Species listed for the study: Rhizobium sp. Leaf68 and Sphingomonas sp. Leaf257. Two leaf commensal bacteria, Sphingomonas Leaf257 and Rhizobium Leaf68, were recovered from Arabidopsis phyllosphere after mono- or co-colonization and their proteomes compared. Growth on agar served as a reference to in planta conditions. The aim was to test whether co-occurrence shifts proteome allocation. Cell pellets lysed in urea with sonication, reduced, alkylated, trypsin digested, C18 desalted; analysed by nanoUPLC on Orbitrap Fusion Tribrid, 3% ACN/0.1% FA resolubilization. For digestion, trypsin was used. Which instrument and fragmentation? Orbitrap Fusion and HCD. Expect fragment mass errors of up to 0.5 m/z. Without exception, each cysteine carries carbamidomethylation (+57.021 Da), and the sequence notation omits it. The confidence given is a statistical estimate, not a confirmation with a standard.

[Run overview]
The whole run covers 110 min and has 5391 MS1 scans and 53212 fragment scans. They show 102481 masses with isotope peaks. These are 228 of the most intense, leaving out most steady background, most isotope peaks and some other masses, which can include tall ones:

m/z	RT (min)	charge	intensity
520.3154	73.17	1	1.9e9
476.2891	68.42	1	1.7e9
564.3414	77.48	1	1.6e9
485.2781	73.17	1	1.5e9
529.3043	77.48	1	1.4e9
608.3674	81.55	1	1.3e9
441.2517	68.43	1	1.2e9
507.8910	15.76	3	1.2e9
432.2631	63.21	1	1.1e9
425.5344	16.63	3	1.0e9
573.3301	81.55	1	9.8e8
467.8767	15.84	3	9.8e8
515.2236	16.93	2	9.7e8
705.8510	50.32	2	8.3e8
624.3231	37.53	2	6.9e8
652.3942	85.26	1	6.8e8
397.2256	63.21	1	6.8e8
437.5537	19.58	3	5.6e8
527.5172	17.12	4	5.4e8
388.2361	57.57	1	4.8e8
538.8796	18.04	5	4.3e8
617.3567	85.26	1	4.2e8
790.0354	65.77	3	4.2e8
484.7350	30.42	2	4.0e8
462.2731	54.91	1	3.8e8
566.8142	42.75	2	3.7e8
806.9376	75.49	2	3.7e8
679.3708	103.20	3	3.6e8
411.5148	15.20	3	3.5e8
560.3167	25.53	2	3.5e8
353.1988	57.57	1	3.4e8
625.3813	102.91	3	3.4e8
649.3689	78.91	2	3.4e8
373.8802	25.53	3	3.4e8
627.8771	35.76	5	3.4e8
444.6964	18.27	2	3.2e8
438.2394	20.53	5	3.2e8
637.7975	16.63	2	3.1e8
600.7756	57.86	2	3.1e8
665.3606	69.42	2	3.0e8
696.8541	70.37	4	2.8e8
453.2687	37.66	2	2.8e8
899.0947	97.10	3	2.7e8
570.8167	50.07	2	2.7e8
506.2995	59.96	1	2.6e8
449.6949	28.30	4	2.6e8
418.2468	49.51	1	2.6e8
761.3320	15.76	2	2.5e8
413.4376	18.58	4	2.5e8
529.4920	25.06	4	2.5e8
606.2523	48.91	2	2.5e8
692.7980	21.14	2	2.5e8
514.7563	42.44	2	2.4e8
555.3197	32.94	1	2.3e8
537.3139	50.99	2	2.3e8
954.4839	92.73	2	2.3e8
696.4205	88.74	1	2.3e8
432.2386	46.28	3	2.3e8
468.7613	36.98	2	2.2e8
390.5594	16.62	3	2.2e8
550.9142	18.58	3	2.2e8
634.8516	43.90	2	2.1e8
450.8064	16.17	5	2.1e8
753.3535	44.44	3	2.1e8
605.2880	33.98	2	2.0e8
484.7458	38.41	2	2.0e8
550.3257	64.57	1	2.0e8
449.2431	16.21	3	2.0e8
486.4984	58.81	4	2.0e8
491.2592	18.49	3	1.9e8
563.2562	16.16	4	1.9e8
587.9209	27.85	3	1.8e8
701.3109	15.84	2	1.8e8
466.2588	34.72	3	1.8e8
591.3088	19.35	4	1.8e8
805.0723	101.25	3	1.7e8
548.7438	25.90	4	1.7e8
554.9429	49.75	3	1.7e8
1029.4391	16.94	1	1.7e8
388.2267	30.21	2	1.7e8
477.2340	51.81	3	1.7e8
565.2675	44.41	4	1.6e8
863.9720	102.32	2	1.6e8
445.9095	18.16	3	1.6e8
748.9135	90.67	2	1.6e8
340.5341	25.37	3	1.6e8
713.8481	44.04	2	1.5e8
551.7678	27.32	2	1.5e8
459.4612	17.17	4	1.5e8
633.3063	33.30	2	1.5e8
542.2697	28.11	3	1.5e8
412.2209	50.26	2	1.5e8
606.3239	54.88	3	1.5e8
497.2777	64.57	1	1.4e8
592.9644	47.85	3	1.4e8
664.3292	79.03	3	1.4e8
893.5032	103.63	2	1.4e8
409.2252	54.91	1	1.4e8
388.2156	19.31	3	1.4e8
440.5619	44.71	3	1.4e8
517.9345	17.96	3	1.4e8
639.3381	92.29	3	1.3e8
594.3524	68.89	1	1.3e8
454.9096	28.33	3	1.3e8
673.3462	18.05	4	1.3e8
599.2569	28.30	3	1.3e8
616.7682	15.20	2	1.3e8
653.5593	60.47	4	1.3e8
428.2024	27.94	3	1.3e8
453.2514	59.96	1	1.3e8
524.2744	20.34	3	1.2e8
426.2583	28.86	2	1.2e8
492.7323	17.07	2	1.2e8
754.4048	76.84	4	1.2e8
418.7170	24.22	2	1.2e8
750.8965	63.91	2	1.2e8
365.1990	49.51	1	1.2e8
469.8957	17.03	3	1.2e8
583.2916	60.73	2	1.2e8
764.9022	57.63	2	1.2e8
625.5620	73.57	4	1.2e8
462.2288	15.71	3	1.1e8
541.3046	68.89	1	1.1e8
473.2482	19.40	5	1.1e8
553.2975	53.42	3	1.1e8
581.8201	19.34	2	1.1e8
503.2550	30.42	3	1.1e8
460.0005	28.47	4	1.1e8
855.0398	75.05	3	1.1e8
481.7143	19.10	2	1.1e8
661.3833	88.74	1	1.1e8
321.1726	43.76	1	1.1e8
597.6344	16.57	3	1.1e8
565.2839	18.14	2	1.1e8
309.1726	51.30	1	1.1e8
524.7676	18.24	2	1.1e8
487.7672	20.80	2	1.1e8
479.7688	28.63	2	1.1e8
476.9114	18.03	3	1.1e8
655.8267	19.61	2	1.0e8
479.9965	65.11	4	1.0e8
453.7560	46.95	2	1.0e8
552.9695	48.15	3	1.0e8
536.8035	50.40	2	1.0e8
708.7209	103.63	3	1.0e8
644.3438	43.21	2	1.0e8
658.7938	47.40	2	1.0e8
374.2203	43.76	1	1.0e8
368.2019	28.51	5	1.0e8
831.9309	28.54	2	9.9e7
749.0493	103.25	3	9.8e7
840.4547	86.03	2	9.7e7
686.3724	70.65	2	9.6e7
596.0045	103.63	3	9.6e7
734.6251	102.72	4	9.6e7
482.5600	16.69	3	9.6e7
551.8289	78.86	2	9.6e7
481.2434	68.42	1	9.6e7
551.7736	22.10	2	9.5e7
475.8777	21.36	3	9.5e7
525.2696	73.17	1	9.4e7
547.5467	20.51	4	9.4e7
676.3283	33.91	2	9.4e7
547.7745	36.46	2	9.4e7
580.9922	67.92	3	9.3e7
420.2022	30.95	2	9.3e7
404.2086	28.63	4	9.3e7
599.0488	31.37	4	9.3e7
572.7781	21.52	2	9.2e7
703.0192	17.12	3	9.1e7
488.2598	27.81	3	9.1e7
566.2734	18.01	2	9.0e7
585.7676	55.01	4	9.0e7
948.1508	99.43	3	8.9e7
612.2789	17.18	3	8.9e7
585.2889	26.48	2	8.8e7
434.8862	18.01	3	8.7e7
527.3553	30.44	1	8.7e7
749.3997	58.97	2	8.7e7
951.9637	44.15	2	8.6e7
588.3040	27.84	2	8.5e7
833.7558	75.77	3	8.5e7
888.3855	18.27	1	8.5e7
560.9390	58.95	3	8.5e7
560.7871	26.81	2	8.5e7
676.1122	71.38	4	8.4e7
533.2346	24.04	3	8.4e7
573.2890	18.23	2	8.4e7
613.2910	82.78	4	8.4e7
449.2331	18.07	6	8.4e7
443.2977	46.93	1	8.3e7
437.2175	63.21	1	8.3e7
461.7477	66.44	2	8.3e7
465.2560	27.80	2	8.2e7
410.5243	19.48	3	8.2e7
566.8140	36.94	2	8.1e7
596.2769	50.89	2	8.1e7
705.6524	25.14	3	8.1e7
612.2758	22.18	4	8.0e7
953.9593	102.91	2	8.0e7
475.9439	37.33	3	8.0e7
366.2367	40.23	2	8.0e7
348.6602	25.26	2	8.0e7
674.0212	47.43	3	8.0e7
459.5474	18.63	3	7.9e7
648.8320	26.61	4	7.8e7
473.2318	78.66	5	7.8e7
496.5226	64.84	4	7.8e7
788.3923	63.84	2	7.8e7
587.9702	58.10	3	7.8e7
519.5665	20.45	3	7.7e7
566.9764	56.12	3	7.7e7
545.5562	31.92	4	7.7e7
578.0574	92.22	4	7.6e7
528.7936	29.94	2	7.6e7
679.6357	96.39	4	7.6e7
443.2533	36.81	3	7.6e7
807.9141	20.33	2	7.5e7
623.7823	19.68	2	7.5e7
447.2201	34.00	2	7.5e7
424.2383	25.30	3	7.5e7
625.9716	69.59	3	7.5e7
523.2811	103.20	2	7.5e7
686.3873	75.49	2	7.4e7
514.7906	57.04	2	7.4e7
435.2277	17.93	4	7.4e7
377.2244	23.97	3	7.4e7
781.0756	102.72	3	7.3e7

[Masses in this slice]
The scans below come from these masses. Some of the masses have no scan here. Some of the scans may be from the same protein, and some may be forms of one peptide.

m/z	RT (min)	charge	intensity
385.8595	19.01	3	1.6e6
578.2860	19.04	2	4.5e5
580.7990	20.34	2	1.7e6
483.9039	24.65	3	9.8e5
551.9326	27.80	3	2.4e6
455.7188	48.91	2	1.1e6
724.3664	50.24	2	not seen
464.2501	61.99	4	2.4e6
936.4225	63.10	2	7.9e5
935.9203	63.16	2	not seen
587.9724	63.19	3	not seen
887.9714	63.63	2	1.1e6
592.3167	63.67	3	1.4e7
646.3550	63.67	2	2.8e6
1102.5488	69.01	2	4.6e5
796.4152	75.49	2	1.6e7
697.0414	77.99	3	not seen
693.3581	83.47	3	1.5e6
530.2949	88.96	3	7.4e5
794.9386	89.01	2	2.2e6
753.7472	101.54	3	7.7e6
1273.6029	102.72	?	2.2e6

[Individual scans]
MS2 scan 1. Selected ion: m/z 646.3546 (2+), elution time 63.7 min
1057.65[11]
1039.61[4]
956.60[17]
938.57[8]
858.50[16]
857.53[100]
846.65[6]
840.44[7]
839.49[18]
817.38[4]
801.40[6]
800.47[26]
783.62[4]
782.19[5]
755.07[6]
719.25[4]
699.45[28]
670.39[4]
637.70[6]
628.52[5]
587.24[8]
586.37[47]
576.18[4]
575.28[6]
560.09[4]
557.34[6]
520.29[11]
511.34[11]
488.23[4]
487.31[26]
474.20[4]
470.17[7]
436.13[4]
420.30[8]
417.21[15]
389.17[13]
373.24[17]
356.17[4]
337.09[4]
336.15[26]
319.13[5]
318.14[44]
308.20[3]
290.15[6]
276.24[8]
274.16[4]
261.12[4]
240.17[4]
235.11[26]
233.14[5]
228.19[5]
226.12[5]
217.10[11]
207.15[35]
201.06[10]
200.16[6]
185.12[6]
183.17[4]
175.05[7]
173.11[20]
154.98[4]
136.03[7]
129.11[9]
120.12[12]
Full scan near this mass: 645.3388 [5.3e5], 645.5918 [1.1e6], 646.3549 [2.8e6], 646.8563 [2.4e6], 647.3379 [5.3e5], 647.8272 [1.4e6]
Explained peaks: {"y1 +R": 175.05, "y7": 800.47, "y8 +G": 857.53, "y9 +V": 956.60, "y10 +T": 1057.65, "b2 +AY": 235.11, "b3 +T": 336.15, "y2-18": 228.19, "y6-17": 670.39, "y8-18": 839.49, "y9-18": 938.57, "y10-18": 1039.61, "y10-18(2+)": 520.29, "b2-18": 217.10, "b3-18": 318.14, "b4-18": 417.21, "a2": 207.15, "a3": 308.20, "imm. Y": 136.03, "y8 isotope": 858.50}
Top candidate: AYTVGLNVDLAR
Assignment confidence: 0.75
Competing matches: none in contention

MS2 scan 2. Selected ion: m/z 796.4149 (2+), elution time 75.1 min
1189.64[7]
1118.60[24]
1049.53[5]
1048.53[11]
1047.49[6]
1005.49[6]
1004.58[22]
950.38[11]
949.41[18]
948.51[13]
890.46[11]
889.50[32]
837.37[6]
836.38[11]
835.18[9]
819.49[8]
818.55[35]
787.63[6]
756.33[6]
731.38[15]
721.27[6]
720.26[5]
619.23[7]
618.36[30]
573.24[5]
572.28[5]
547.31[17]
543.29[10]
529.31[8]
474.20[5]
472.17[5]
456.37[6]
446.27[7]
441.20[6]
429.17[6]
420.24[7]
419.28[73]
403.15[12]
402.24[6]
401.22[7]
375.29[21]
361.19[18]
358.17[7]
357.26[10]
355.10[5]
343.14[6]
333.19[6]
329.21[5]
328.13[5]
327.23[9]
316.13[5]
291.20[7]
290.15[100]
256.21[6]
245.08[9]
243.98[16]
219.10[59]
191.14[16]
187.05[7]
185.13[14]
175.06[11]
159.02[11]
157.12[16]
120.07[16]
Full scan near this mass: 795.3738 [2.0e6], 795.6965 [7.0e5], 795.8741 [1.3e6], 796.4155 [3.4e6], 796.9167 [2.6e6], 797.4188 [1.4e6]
Explained peaks: {"y1 +R": 175.06, "y3 +PF": 419.28, "y4 +Q": 547.31, "y5 +A": 618.36, "y6 +L": 731.38, "y7 +S": 818.55, "y8 +A": 889.50, "y9 +D": 1004.58, "y10 +N": 1118.60, "y11 +A": 1189.64, "b2 +FA": 219.10, "b3 +A": 290.15, "b4 +I": 403.15, "b5 +A": 474.20, "y1-18": 157.12, "y3-18": 401.22, "y4-18": 529.31, "b5-18": 456.37, "b8-18": 756.33, "a2": 191.14, "a4": 375.29, "a5": 446.27, "y3 isotope": 420.24, "y5 isotope": 619.23, "y7 isotope": 819.49, "y8 isotope": 890.46, "y9 isotope": 1005.49}
Top candidate: FAAIANDASLAQPFR
Assignment confidence: 0.99
Competing matches: none in contention
Source protein: Tetratricopeptide repeat protein (N4G62_01410, A0ABU5LL75, Sphingomonas sanguinis)

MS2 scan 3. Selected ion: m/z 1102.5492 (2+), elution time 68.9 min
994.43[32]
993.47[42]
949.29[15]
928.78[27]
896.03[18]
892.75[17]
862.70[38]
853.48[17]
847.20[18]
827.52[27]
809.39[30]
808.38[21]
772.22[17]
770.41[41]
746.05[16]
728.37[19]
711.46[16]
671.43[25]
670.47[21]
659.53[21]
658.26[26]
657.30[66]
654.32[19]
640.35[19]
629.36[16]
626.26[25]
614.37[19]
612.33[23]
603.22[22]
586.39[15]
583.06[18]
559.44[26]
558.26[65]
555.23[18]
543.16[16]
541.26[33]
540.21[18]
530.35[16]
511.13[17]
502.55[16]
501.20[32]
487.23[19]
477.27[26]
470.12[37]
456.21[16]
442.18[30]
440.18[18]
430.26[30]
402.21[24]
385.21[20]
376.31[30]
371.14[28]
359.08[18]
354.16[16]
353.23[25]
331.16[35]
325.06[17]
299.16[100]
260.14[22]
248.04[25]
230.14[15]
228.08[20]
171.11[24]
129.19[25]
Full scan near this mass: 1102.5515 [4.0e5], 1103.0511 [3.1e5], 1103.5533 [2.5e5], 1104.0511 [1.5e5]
Explained peaks: {"y2 +TQ": 248.04, "y3 +K": 376.31, "y4 +T": 477.27, "y7 +SED": 808.38, "y9 +GQ": 993.47, "b2 +AV": 171.11, "b3 +Q": 299.16, "b4 +M": 430.26, "b5 +A": 501.20, "b6 +G": 558.26, "b7 +V": 657.30, "b8 +L": 770.41, "b9 +G": 827.52, "y2-18": 230.14, "b6-18": 540.21, "b6-17": 541.26, "b7-17": 640.35, "b9-18": 809.39, "a4": 402.21, "a6": 530.35, "a7": 629.36, "b6 isotope": 559.44, "b7 isotope": 658.26, "y9 isotope": 994.43}
Top candidate: AVQMAGVLGVDAVGQSEDTKTQ
Assignment confidence: 0.99
Competing matches: none in contention
Source protein: Tetratricopeptide repeat protein (N4G62_01410, A0ABU5LL75, Sphingomonas sanguinis)

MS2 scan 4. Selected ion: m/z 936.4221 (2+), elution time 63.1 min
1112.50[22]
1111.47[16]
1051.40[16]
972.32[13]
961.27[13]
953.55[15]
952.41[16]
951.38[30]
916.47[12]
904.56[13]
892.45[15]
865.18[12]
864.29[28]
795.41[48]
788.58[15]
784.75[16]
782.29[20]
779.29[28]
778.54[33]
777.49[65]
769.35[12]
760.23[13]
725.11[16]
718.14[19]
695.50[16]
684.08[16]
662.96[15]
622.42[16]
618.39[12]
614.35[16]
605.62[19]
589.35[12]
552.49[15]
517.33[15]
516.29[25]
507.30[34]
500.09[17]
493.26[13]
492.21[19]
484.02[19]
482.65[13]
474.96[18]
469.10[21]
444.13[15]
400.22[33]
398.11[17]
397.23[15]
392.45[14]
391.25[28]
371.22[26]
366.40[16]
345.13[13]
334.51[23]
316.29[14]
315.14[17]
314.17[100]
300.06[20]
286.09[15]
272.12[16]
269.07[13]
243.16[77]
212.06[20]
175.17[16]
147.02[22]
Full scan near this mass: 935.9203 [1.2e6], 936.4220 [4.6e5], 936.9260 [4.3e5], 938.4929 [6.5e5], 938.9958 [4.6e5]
Explained peaks: {"y1 +R": 175.17, "y3 +SE": 391.25, "y4 +T": 492.21, "y7 +PGM": 777.49, "y8 +S": 864.29, "y9 +S": 951.38, "y10 +C": 1111.47, "b2 +IE": 243.16, "b3 +A": 314.17, "a3 or y2-18": 286.09, "b7 or y7-17": 760.23, "y7 isotope": 778.54, "y8 isotope": 865.18, "y9 isotope": 952.41}
Top candidate: IEALGEFCSSPGMTSER with an M+1 precursor
Assignment confidence: 0.99
Competing matches: none in contention
Source protein: NUDIX hydrolase (HKX05_15300, A0A7Y7QWN4, Sphingomonas sanguinis)

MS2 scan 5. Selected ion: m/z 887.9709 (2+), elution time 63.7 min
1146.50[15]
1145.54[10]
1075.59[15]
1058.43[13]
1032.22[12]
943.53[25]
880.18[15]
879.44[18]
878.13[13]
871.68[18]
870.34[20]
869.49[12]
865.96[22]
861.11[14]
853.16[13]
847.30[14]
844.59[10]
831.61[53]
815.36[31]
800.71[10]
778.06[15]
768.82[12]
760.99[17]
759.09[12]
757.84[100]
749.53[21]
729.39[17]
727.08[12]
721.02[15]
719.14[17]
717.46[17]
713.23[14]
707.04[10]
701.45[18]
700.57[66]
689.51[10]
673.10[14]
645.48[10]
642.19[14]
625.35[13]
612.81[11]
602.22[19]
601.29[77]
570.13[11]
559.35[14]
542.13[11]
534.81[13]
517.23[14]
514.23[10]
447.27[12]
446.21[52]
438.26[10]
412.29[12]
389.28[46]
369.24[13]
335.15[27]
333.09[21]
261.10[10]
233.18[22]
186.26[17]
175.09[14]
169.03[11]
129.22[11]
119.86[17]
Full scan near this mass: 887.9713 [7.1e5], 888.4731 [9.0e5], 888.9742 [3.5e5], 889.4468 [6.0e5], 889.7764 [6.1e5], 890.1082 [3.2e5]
Explained peaks: {"y1 +R": 175.09, "y3 +TL": 389.28, "y5 +PD": 601.29, "y6 +V": 700.57, "y7 +D": 815.36, "y8 +K": 943.53, "y10 +SD": 1145.54, "y13(2+) +QIA": 729.39, "y14(2+) +G": 757.84, "y15(2+) +F": 831.61, "b2 +LF": 261.10, "b4 +GQ": 446.21, "b5 +I": 559.35, "b7 +AS": 717.46, "b10 +DKD": 1075.59, "a2": 233.18, "a7": 689.51, "b4 isotope": 447.27, "y5 isotope": 602.22, "y6 isotope": 701.45}
Top candidate: LFGQIASDKDVPDTLR
Assignment confidence: 0.99
Competing matches: none in contention
Source protein: Tetratricopeptide repeat protein (N4G62_01410, A0ABU5LL75, Sphingomonas sanguinis)

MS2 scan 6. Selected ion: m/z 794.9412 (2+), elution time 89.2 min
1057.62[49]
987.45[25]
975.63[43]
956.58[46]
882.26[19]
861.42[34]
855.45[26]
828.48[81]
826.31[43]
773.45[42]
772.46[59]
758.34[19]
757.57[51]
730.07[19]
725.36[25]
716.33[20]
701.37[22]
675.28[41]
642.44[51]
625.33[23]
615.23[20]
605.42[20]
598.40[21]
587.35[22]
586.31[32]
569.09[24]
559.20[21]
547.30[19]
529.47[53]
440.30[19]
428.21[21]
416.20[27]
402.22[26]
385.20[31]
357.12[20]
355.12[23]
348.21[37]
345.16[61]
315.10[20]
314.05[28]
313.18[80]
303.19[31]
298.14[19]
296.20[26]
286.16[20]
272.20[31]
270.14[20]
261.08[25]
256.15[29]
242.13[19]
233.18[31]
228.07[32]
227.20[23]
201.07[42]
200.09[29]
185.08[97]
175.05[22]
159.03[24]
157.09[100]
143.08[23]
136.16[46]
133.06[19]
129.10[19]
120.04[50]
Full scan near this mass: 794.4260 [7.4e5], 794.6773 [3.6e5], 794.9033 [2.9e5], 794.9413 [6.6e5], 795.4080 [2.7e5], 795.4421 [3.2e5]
Explained peaks: {"y1 +R": 175.05, "y2 +Q": 303.19, "y3 +L": 416.20, "y5 +IL": 642.44, "y6 +D": 757.57, "y7 +A": 828.48, "y8 +Q": 956.58, "y9 +T": 1057.62, "b2 +AL": 185.08, "b3 +A": 256.15, "b4 +E": 385.20, "y2-17": 286.16, "y5-17": 625.33, "b6-18": 615.23, "a3": 228.07, "a6": 605.42, "a2 or y1-18": 157.09, "y4 or y9(2+)": 529.47, "imm. F": 120.04}
Top candidate: ALAEFTQADILLQR
Assignment confidence: 0.99
Competing matches: none in contention
Source protein: Tetratricopeptide repeat protein (N4G62_01410, A0ABU5LL75, Sphingomonas sanguinis)

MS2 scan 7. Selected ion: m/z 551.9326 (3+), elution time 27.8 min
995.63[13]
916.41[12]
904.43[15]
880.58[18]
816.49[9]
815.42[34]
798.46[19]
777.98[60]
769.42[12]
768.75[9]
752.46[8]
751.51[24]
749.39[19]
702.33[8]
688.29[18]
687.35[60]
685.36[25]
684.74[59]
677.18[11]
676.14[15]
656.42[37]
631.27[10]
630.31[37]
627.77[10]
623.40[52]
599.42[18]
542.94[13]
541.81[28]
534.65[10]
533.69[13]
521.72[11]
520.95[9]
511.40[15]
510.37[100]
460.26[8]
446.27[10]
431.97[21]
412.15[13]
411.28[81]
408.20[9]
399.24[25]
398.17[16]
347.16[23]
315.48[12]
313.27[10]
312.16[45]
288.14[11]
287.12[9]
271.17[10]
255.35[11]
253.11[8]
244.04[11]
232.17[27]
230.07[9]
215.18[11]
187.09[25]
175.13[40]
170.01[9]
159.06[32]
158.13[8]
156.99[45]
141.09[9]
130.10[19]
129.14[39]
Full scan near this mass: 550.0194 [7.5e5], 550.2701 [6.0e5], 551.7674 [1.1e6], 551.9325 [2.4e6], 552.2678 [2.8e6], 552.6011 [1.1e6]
Explained peaks: {"y1 +R": 175.13, "y2 +H": 312.16, "y3 +V": 411.28, "y4 +V": 510.37, "y5 +I": 623.40, "y6 +Q": 751.51, "y7 +E": 880.58, "y8 +D": 995.63, "y9(2+) +S": 541.81, "y10(2+) +D": 599.42, "y11(2+) +G": 627.77, "y12(2+) +G": 656.42, "y13(2+) +G": 684.74, "y14(2+) +E": 749.39, "y15(2+) +G": 777.98, "a2": 129.14, "y3 isotope": 412.15, "y4 isotope": 511.40, "y6 isotope": 752.46}
Top candidate: VGEGGGDSDEQIVVHR
Assignment confidence: 0.99
Competing matches: none in contention
Source protein: NUDIX hydrolase (HKX05_15300, A0A7Y7QWN4, Sphingomonas sanguinis)

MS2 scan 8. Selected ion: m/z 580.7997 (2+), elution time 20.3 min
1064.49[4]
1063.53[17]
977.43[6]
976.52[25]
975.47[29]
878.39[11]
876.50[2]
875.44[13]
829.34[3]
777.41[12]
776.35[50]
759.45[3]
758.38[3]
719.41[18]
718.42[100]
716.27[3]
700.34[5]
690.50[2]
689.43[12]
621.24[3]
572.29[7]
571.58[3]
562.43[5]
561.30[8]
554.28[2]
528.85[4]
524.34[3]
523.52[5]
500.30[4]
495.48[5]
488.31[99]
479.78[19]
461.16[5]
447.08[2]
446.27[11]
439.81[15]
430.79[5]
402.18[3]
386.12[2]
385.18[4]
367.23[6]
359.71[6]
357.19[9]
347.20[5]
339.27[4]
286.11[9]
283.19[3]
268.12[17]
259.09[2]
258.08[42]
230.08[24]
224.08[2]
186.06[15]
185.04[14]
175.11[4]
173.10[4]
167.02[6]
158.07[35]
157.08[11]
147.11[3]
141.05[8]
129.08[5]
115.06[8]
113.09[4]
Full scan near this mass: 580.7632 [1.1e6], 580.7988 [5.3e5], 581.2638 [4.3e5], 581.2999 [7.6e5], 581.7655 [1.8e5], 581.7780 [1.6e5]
Explained peaks: {"y1 +R": 175.11, "y3 +TA": 347.20, "y4 +V": 446.27, "y5 +D": 561.30, "y6 +Q": 689.43, "y7 +S": 776.35, "y8 +V": 875.44, "y9 +T": 976.52, "y10 +S": 1063.53, "b2 +PS": 185.04, "b3 +T": 286.11, "b4 +V": 385.18, "y1-17": 158.07, "y7-18": 758.38, "y9-18(2+)": 479.78, "b2-18": 167.02, "b3-18": 268.12, "b4-18": 367.23, "a3": 258.08, "a4": 357.19, "a2 or y1-18": 157.08, "y4 isotope": 447.08, "y6 isotope": 690.50, "y7 isotope": 777.41, "y8 isotope": 876.50, "y9 isotope": 977.43, "y10 isotope": 1064.49}
Top candidate: PSTVSQDVTAR
Assignment confidence: 0.99
Competing matches: none in contention
Source protein: Dyp-type peroxidase (HKX05_05135, A0A7Y7QZ37, Sphingomonas sanguinis)

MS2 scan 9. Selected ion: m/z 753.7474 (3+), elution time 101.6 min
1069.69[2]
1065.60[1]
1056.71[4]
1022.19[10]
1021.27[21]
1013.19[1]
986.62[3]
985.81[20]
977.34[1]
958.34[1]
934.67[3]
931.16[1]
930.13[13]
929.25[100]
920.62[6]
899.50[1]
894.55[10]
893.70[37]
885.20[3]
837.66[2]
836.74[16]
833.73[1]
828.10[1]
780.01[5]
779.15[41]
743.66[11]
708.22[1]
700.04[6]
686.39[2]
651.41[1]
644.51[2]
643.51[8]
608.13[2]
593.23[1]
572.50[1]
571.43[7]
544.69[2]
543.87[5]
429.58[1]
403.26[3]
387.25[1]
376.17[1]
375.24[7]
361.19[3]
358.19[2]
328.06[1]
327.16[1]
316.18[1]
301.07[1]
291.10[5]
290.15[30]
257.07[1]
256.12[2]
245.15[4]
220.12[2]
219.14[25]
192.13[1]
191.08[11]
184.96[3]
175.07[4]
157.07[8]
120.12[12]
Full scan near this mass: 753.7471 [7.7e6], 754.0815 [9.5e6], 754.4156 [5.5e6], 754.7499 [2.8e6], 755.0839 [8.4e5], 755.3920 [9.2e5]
Against scan 2, this peptide measures about 667.41 Da heavier. The peaks in common include that scan's b2, b3, b4 and y1.
Explained peaks: {"y1 +R": 175.07, "y5": 571.43, "y9(2+)": 543.87, "y11(2+) +AQ": 643.51, "y12(2+) +L": 700.04, "y13(2+) +S": 743.66, "y14(2+) +A": 779.15, "y15(2+) +D": 836.74, "y16(2+) +N": 893.70, "y17(2+) +A": 929.25, "y18(2+) +I": 985.81, "y19(2+) +A": 1021.27, "y20(2+) +A": 1056.71, "b2 +FA": 219.14, "b3 +A": 290.15, "b4 +I": 403.26, "y1-18": 157.07, "a2": 191.08, "a4": 375.24, "imm. F": 120.12, "y5 isotope": 572.50}
Top candidate: FAAIANDASLAQPFRDLAVIR
Assignment confidence: 0.99
Competing matches: none in contention
Source protein: Tetratricopeptide repeat protein (N4G62_01410, A0ABU5LL75, Sphingomonas sanguinis)

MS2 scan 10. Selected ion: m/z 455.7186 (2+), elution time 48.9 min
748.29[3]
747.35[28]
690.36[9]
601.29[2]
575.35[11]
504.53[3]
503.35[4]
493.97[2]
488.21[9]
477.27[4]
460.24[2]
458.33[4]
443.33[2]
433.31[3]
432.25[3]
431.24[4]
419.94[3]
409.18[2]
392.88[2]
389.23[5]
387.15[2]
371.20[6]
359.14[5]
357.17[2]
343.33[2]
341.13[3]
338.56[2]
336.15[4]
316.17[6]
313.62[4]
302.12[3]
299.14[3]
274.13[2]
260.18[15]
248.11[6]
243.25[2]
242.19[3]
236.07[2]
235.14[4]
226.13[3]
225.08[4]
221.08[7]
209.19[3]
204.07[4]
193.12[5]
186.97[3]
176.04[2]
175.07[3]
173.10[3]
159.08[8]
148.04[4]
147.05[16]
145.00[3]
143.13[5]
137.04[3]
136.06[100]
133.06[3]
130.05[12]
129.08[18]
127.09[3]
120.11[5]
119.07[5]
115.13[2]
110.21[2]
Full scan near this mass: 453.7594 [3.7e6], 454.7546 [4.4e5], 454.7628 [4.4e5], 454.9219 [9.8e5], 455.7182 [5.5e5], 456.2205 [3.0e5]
Explained peaks: {"y1 +K": 147.05, "y2 +L": 260.18, "y3 +E": 389.23, "y4 +W": 575.35, "y5 +D": 690.36, "y6 +G": 747.35, "b2 +YG": 221.08, "b3 +D": 336.15, "y1-18": 129.08, "y2-18": 242.19, "y3-18": 371.20, "a2": 193.12, "imm. W": 159.08, "y6 isotope": 748.29}
Top candidate: YGDWELK
Assignment confidence: 0.99
Competing matches: none in contention
Source protein: DUF1674 domain-containing protein (HKX05_11860, A0A7Y7URR2, Sphingomonas sanguinis)

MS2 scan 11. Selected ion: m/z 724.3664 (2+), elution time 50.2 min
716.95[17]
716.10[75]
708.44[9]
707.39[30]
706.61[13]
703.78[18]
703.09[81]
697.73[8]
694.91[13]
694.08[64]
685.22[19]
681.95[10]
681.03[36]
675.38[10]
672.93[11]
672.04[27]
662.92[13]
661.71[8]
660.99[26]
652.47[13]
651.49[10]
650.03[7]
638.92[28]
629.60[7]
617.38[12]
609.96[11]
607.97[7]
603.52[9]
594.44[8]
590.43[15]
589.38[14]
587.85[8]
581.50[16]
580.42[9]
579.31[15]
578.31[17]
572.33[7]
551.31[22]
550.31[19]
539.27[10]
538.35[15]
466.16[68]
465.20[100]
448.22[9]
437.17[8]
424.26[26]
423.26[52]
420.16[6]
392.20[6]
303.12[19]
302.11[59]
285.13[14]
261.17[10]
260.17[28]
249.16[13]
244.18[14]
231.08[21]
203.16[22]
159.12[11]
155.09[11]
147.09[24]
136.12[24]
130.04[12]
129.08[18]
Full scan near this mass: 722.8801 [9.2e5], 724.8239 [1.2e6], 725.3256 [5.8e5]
Explained peaks: no ion series assigned
Top candidate: no reliable match

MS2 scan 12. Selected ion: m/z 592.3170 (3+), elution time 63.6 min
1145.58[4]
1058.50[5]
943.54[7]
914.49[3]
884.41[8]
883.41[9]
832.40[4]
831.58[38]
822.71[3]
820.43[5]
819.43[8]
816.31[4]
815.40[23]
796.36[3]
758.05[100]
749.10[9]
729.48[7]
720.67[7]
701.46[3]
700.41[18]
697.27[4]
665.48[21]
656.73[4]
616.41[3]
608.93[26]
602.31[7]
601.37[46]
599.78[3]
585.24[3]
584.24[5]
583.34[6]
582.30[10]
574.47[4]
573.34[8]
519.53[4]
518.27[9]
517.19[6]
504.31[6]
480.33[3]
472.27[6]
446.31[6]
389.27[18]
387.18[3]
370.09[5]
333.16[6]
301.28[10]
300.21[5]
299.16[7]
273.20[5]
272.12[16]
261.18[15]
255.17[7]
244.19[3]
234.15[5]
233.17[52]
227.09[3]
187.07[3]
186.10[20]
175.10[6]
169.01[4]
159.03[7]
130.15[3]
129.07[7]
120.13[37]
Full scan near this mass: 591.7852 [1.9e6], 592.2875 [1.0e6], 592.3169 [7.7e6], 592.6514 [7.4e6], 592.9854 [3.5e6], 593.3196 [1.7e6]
The same neutral mass as scan 5, at another charge and at about the same time. The peaks in common include scan 5's y5, y6, y7, y8, y10, y13(2+), y14(2+) and y15(2+).
Explained peaks: {"y1 +R": 175.10, "y3 +TL": 389.27, "y4 +D": 504.31, "y5 +P": 601.37, "y5(2+)": 301.28, "y6 +V": 700.41, "y7 +D": 815.40, "y8 +K": 943.54, "y10 +SD": 1145.58, "y10(2+)": 573.34, "y11(2+) +A": 608.93, "y12(2+) +I": 665.48, "y13(2+) +Q": 729.48, "y14(2+) +G": 758.05, "y15(2+) +F": 831.58, "b2 +LF": 261.18, "b4 +GQ": 446.31, "y14-18(2+)": 749.10, "a2": 233.17, "imm. F": 120.13, "y5 isotope": 602.31, "y6 isotope": 701.46, "y7 isotope": 816.31}
Top candidate: LFGQIASDKDVPDTLR
Assignment confidence: 0.99
Competing matches: none in contention
Source protein: Tetratricopeptide repeat protein (N4G62_01410, A0ABU5LL75, Sphingomonas sanguinis)

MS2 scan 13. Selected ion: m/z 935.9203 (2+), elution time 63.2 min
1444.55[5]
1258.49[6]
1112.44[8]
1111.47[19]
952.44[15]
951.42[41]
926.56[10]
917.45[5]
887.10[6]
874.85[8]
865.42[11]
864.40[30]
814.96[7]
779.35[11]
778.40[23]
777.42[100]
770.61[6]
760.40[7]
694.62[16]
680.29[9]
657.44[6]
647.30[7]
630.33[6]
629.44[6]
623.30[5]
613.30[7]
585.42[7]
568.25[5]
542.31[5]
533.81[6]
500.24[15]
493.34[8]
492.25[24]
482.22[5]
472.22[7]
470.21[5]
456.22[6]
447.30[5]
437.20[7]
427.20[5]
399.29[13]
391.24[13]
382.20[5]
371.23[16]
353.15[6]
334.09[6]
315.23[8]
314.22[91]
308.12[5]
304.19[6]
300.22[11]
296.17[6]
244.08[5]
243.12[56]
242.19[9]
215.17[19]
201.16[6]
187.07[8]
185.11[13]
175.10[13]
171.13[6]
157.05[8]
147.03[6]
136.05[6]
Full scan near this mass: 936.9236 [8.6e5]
Explained peaks: {"y1 +R": 175.10, "y2 +E": 304.19, "y3 +S": 391.24, "y4 +T": 492.25, "y5 +M": 623.30, "y6 +G": 680.29, "y7 +P": 777.42, "y8 +S": 864.40, "y9 +S": 951.42, "y10 +C": 1111.47, "y11 +F": 1258.49, "y12(2+) +E": 694.62, "y13 +G": 1444.55, "y15(2+) +AL": 814.96, "b2 +IE": 243.12, "b3 +A": 314.22, "b4 +L": 427.20, "b6 +GE": 613.30, "b7 +F": 760.40, "y1-18": 157.05, "b3-18": 296.17, "a2": 215.17, "a4": 399.29, "a5": 456.22, "a6": 585.42, "y4 isotope": 493.34, "y7 isotope": 778.40, "y8 isotope": 865.42, "y9 isotope": 952.44, "y10 isotope": 1112.44}
Top candidate: IEALGEFCSSPGMTSER
Assignment confidence: 0.99
Competing matches: none in contention
Source protein: NUDIX hydrolase (HKX05_15300, A0A7Y7QWN4, Sphingomonas sanguinis)

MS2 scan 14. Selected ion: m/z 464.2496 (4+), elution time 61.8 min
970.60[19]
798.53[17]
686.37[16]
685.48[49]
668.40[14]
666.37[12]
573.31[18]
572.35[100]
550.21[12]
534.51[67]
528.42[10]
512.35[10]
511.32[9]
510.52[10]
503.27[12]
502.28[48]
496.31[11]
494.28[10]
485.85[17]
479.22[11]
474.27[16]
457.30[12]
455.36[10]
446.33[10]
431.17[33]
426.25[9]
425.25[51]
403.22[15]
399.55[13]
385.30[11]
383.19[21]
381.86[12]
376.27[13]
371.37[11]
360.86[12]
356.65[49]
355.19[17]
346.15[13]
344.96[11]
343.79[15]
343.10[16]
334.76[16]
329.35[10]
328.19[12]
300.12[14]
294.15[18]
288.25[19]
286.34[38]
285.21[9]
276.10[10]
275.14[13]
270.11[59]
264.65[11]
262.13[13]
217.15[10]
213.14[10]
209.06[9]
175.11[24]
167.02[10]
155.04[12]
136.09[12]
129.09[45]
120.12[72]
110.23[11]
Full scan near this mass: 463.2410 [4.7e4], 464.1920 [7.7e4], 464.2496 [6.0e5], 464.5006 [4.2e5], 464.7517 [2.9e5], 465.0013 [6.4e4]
Explained peaks: {"y1 +R": 175.11, "y2 +I": 288.25, "y3 +H": 425.25, "y3(2+)": 213.14, "y4 +F": 572.35, "y5 +L": 685.48, "y6 +L": 798.53, "y7(2+) +D": 457.30, "y8 +G": 970.60, "y8(2+)": 485.85, "y9(2+) +P": 534.51, "y9(3+)": 356.65, "b3 +GVH": 294.15, "b4 +H": 431.17, "b5 +A": 502.28, "a2": 129.09, "a4": 403.22, "a5": 474.27, "imm. H": 110.23, "imm. F": 120.12, "y3 isotope": 426.25, "b5 isotope": 503.27, "y4 isotope": 573.31}
Top candidate: GVHHAPSTPGDLLFHIR
Assignment confidence: 0.99
Competing matches: none in contention
Source protein: Dyp-type peroxidase (HKX05_05135, A0A7Y7QZ37, Sphingomonas sanguinis)

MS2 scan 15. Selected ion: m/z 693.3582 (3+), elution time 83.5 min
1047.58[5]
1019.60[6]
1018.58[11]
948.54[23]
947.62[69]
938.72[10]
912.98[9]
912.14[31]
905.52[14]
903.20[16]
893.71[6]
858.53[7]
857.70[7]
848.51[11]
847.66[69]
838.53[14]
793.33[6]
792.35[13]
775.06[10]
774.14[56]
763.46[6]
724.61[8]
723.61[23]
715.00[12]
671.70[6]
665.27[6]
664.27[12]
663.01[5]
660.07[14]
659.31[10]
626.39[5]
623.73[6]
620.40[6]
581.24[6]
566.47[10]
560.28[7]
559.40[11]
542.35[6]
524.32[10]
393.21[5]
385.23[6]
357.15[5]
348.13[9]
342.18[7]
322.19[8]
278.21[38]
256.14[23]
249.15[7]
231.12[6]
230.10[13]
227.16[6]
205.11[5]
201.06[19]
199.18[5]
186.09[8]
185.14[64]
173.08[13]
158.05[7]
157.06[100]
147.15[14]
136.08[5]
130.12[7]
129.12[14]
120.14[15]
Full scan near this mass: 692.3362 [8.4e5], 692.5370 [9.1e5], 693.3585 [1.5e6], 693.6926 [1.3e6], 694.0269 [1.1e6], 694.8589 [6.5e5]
Against scan 6, the neutral mass is about 489.18 Da heavier. The peaks in common include that scan's b2, b3 and b4. Shifted by that mass: that scan's y1 to 664.27 (y5 here), y2 to 792.35 (y6 here), y3 to 905.52 (y7 here).
Explained peaks: {"y1 +K": 147.15, "y2 +M": 278.21, "y3 +D": 393.21, "y5 +RD": 664.27, "y6 +Q": 792.35, "y7 +L": 905.52, "y8 +L": 1018.58, "y9(2+) +I": 566.47, "y11(2+) +AD": 659.31, "y12(2+) +Q": 723.61, "y13(2+) +T": 774.14, "y14(2+) +F": 847.66, "y15(2+) +E": 912.14, "y16(2+) +A": 947.62, "b2 +AL": 185.14, "b3 +A": 256.14, "b4 +E": 385.23, "y1-18": 129.12, "y14-18(2+)": 838.53, "y15-18(2+)": 903.20, "y16-18(2+)": 938.72, "a2": 157.06, "imm. F": 120.14, "y5 isotope": 665.27, "y6 isotope": 793.33, "y8 isotope": 1019.60}
Top candidate: ALAEFTQADILLQRDDMK
Assignment confidence: 0.99
Competing matches: none in contention
Source protein: Tetratricopeptide repeat protein (N4G62_01410, A0ABU5LL75, Sphingomonas sanguinis)

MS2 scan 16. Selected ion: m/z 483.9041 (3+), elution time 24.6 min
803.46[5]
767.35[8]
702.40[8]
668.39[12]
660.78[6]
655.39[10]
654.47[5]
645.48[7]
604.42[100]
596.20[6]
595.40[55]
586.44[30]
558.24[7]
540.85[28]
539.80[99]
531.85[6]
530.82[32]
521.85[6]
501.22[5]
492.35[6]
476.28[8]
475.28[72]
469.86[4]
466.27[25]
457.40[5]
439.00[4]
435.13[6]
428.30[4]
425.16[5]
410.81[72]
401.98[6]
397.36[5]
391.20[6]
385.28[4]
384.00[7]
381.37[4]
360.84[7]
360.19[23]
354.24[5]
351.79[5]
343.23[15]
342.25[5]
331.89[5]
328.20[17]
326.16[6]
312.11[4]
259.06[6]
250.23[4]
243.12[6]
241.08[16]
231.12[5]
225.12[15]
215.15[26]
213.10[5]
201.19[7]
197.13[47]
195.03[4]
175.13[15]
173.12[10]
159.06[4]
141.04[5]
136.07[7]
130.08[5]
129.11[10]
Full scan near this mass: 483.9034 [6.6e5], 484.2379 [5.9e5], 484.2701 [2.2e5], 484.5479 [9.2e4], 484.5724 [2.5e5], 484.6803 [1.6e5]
Explained peaks: {"y1 +R": 175.13, "y3 +PA": 343.23, "y7(2+)": 410.81, "y8(2+) +E": 475.28, "y9(2+) +E": 539.80, "y10(2+) +E": 604.42, "b2 +EL": 243.12, "b4 +EE": 501.22, "y8-18(2+)": 466.27, "y9-18(2+)": 530.82, "y10-18(2+)": 595.40, "b2-18": 225.12, "a2": 215.15, "y6(2+) or y9(3+)": 360.19, "imm. Y": 136.07}
Top candidate: ELEEETGYRPAR
Assignment confidence: 0.99
Competing matches: none in contention
Source protein: NUDIX hydrolase (HKX05_15300, A0A7Y7QWN4, Sphingomonas sanguinis)

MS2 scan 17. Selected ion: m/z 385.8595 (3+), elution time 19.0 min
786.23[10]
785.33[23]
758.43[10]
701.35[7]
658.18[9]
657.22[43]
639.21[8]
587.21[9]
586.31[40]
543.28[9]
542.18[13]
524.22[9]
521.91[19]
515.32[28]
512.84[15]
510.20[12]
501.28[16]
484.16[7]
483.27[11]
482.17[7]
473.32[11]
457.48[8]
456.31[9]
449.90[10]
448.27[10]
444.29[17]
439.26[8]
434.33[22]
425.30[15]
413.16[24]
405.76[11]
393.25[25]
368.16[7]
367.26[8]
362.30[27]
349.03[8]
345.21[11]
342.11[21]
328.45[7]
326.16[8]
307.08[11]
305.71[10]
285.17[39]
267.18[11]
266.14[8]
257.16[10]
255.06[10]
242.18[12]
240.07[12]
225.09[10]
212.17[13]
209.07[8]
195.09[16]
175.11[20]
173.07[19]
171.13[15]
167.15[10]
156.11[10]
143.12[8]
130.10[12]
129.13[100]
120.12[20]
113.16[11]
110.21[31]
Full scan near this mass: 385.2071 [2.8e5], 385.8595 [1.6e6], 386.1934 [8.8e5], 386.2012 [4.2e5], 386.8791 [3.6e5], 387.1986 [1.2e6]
Explained peaks: {"y2 +HE": 285.17, "y3 +G": 342.11, "y4 +A": 413.16, "y5 +E": 542.18, "y6 +D": 657.22, "y7 +K": 785.33, "y7(2+)": 393.25, "y8(2+) +L": 449.90, "y10(2+) +GS": 521.91, "b2 +IG": 171.13, "imm. H": 110.21, "y6 isotope": 658.18, "y7 isotope": 786.23}
Top candidate: IGSLKDEAGHE
Assignment confidence: 0.99
Competing matches: none in contention
Source protein: Dyp-type peroxidase (HKX05_05135, A0A7Y7QZ37, Sphingomonas sanguinis)

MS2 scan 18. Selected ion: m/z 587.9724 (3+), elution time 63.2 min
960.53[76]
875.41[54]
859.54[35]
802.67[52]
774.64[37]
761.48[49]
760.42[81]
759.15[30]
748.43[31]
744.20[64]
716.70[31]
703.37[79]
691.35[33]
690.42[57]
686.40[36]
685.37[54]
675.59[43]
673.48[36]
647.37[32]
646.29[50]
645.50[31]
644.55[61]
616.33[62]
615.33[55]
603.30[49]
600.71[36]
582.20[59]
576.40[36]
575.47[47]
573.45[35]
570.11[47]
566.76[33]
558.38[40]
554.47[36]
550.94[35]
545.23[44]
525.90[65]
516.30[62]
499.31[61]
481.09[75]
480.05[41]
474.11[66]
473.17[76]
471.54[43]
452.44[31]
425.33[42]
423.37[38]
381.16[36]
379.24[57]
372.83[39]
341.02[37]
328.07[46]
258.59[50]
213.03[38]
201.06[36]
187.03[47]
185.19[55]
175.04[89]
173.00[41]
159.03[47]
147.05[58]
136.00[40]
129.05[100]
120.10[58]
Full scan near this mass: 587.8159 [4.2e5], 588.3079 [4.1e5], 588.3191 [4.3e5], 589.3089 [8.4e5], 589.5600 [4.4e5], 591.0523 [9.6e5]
Explained peaks: {"y1 +R": 175.04, "y3 +GF": 379.24, "y4 +H": 516.30, "y5 +V": 615.33, "y7 +DE": 859.54, "y8 +T": 960.53, "b5": 545.23, "b6 +A": 616.33, "b7 +S": 703.37, "b9(2+) +VT": 452.44, "a1": 129.05, "precursor-18(3+)": 582.20, "imm. F": 120.10}
Top candidate: RLAGFASVTDEVHGFR
Assignment confidence: 0.99
Competing matches: none in contention
Source protein: Dyp-type peroxidase (HKX05_05135, A0A7Y7QZ37, Sphingomonas sanguinis)

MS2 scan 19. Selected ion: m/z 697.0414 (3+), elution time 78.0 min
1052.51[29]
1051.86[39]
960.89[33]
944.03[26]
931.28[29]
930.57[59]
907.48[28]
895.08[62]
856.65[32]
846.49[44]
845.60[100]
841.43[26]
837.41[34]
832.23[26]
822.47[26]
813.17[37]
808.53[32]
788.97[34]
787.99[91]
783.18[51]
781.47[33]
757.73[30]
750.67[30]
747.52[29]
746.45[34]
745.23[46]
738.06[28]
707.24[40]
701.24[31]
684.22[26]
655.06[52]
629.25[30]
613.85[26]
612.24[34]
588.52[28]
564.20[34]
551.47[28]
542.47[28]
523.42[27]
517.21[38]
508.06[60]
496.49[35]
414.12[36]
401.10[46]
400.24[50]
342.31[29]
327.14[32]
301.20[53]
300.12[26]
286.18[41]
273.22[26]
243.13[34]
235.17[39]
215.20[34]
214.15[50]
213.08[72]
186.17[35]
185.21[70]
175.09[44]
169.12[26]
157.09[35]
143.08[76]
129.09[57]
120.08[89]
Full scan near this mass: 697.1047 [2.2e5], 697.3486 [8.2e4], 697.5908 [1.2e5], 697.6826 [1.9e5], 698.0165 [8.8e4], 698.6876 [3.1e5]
Explained peaks: no ion series assigned
Top candidate: unassigned

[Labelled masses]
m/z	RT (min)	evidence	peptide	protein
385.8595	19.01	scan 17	IGSLKDEAGHE	Dyp-type peroxidase (A0A7Y7QZ37)
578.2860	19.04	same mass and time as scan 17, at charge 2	IGSLKDEAGHE	Dyp-type peroxidase (A0A7Y7QZ37)
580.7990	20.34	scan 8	PSTVSQDVTAR	Dyp-type peroxidase (A0A7Y7QZ37)
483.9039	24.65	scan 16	ELEEETGYRPAR	NUDIX hydrolase (A0A7Y7QWN4)
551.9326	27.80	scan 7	VGEGGGDSDEQIVVHR	NUDIX hydrolase (A0A7Y7QWN4)
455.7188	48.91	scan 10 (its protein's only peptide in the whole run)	YGDWELK	DUF1674 domain-containing protein (A0A7Y7URR2) (rests on one peptide)
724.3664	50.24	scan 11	not assigned	-
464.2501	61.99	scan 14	GVHHAPSTPGDLLFHIR	Dyp-type peroxidase (A0A7Y7QZ37)
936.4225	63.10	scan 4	IEALGEFCSSPGMTSER with an M+1 precursor	NUDIX hydrolase (A0A7Y7QWN4)
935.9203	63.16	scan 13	IEALGEFCSSPGMTSER	NUDIX hydrolase (A0A7Y7QWN4)
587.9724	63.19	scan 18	RLAGFASVTDEVHGFR	Dyp-type peroxidase (A0A7Y7QZ37)
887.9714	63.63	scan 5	LFGQIASDKDVPDTLR	Tetratricopeptide repeat protein (A0ABU5LL75)
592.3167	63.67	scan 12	LFGQIASDKDVPDTLR	Tetratricopeptide repeat protein (A0ABU5LL75)
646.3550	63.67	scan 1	AYTVGLNVDLAR (uncertain)	-
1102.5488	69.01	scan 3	AVQMAGVLGVDAVGQSEDTKTQ	Tetratricopeptide repeat protein (A0ABU5LL75)
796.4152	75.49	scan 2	FAAIANDASLAQPFR	Tetratricopeptide repeat protein (A0ABU5LL75)
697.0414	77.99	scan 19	not assigned	-
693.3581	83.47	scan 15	ALAEFTQADILLQRDDMK	Tetratricopeptide repeat protein (A0ABU5LL75)
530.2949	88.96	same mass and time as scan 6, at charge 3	ALAEFTQADILLQR	Tetratricopeptide repeat protein (A0ABU5LL75)
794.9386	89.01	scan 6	ALAEFTQADILLQR	Tetratricopeptide repeat protein (A0ABU5LL75)
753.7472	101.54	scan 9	FAAIANDASLAQPFRDLAVIR	Tetratricopeptide repeat protein (A0ABU5LL75)
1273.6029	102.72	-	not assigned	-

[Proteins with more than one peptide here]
- Scans 2, 3, 5, 6, 9, 12 and 15: 6 peptides of Tetratricopeptide repeat protein (N4G62_01410, A0ABU5LL75, Sphingomonas sanguinis). These scans cover residues 88-105, 111-131, 183-198 and 201-222 of its 222 residues.
- Scans 4, 7, 13 and 16: 3 peptides of NUDIX hydrolase (HKX05_15300, A0A7Y7QWN4, Sphingomonas sanguinis). These scans cover residues 87-115 and 127-142 of its 177 residues.
- Scans 8, 14, 17 and 18: 4 peptides of Dyp-type peroxidase (HKX05_05135, A0A7Y7QZ37, Sphingomonas sanguinis). These scans cover residues 2-12, 95-111, 128-143 and 351-361 of its 361 residues.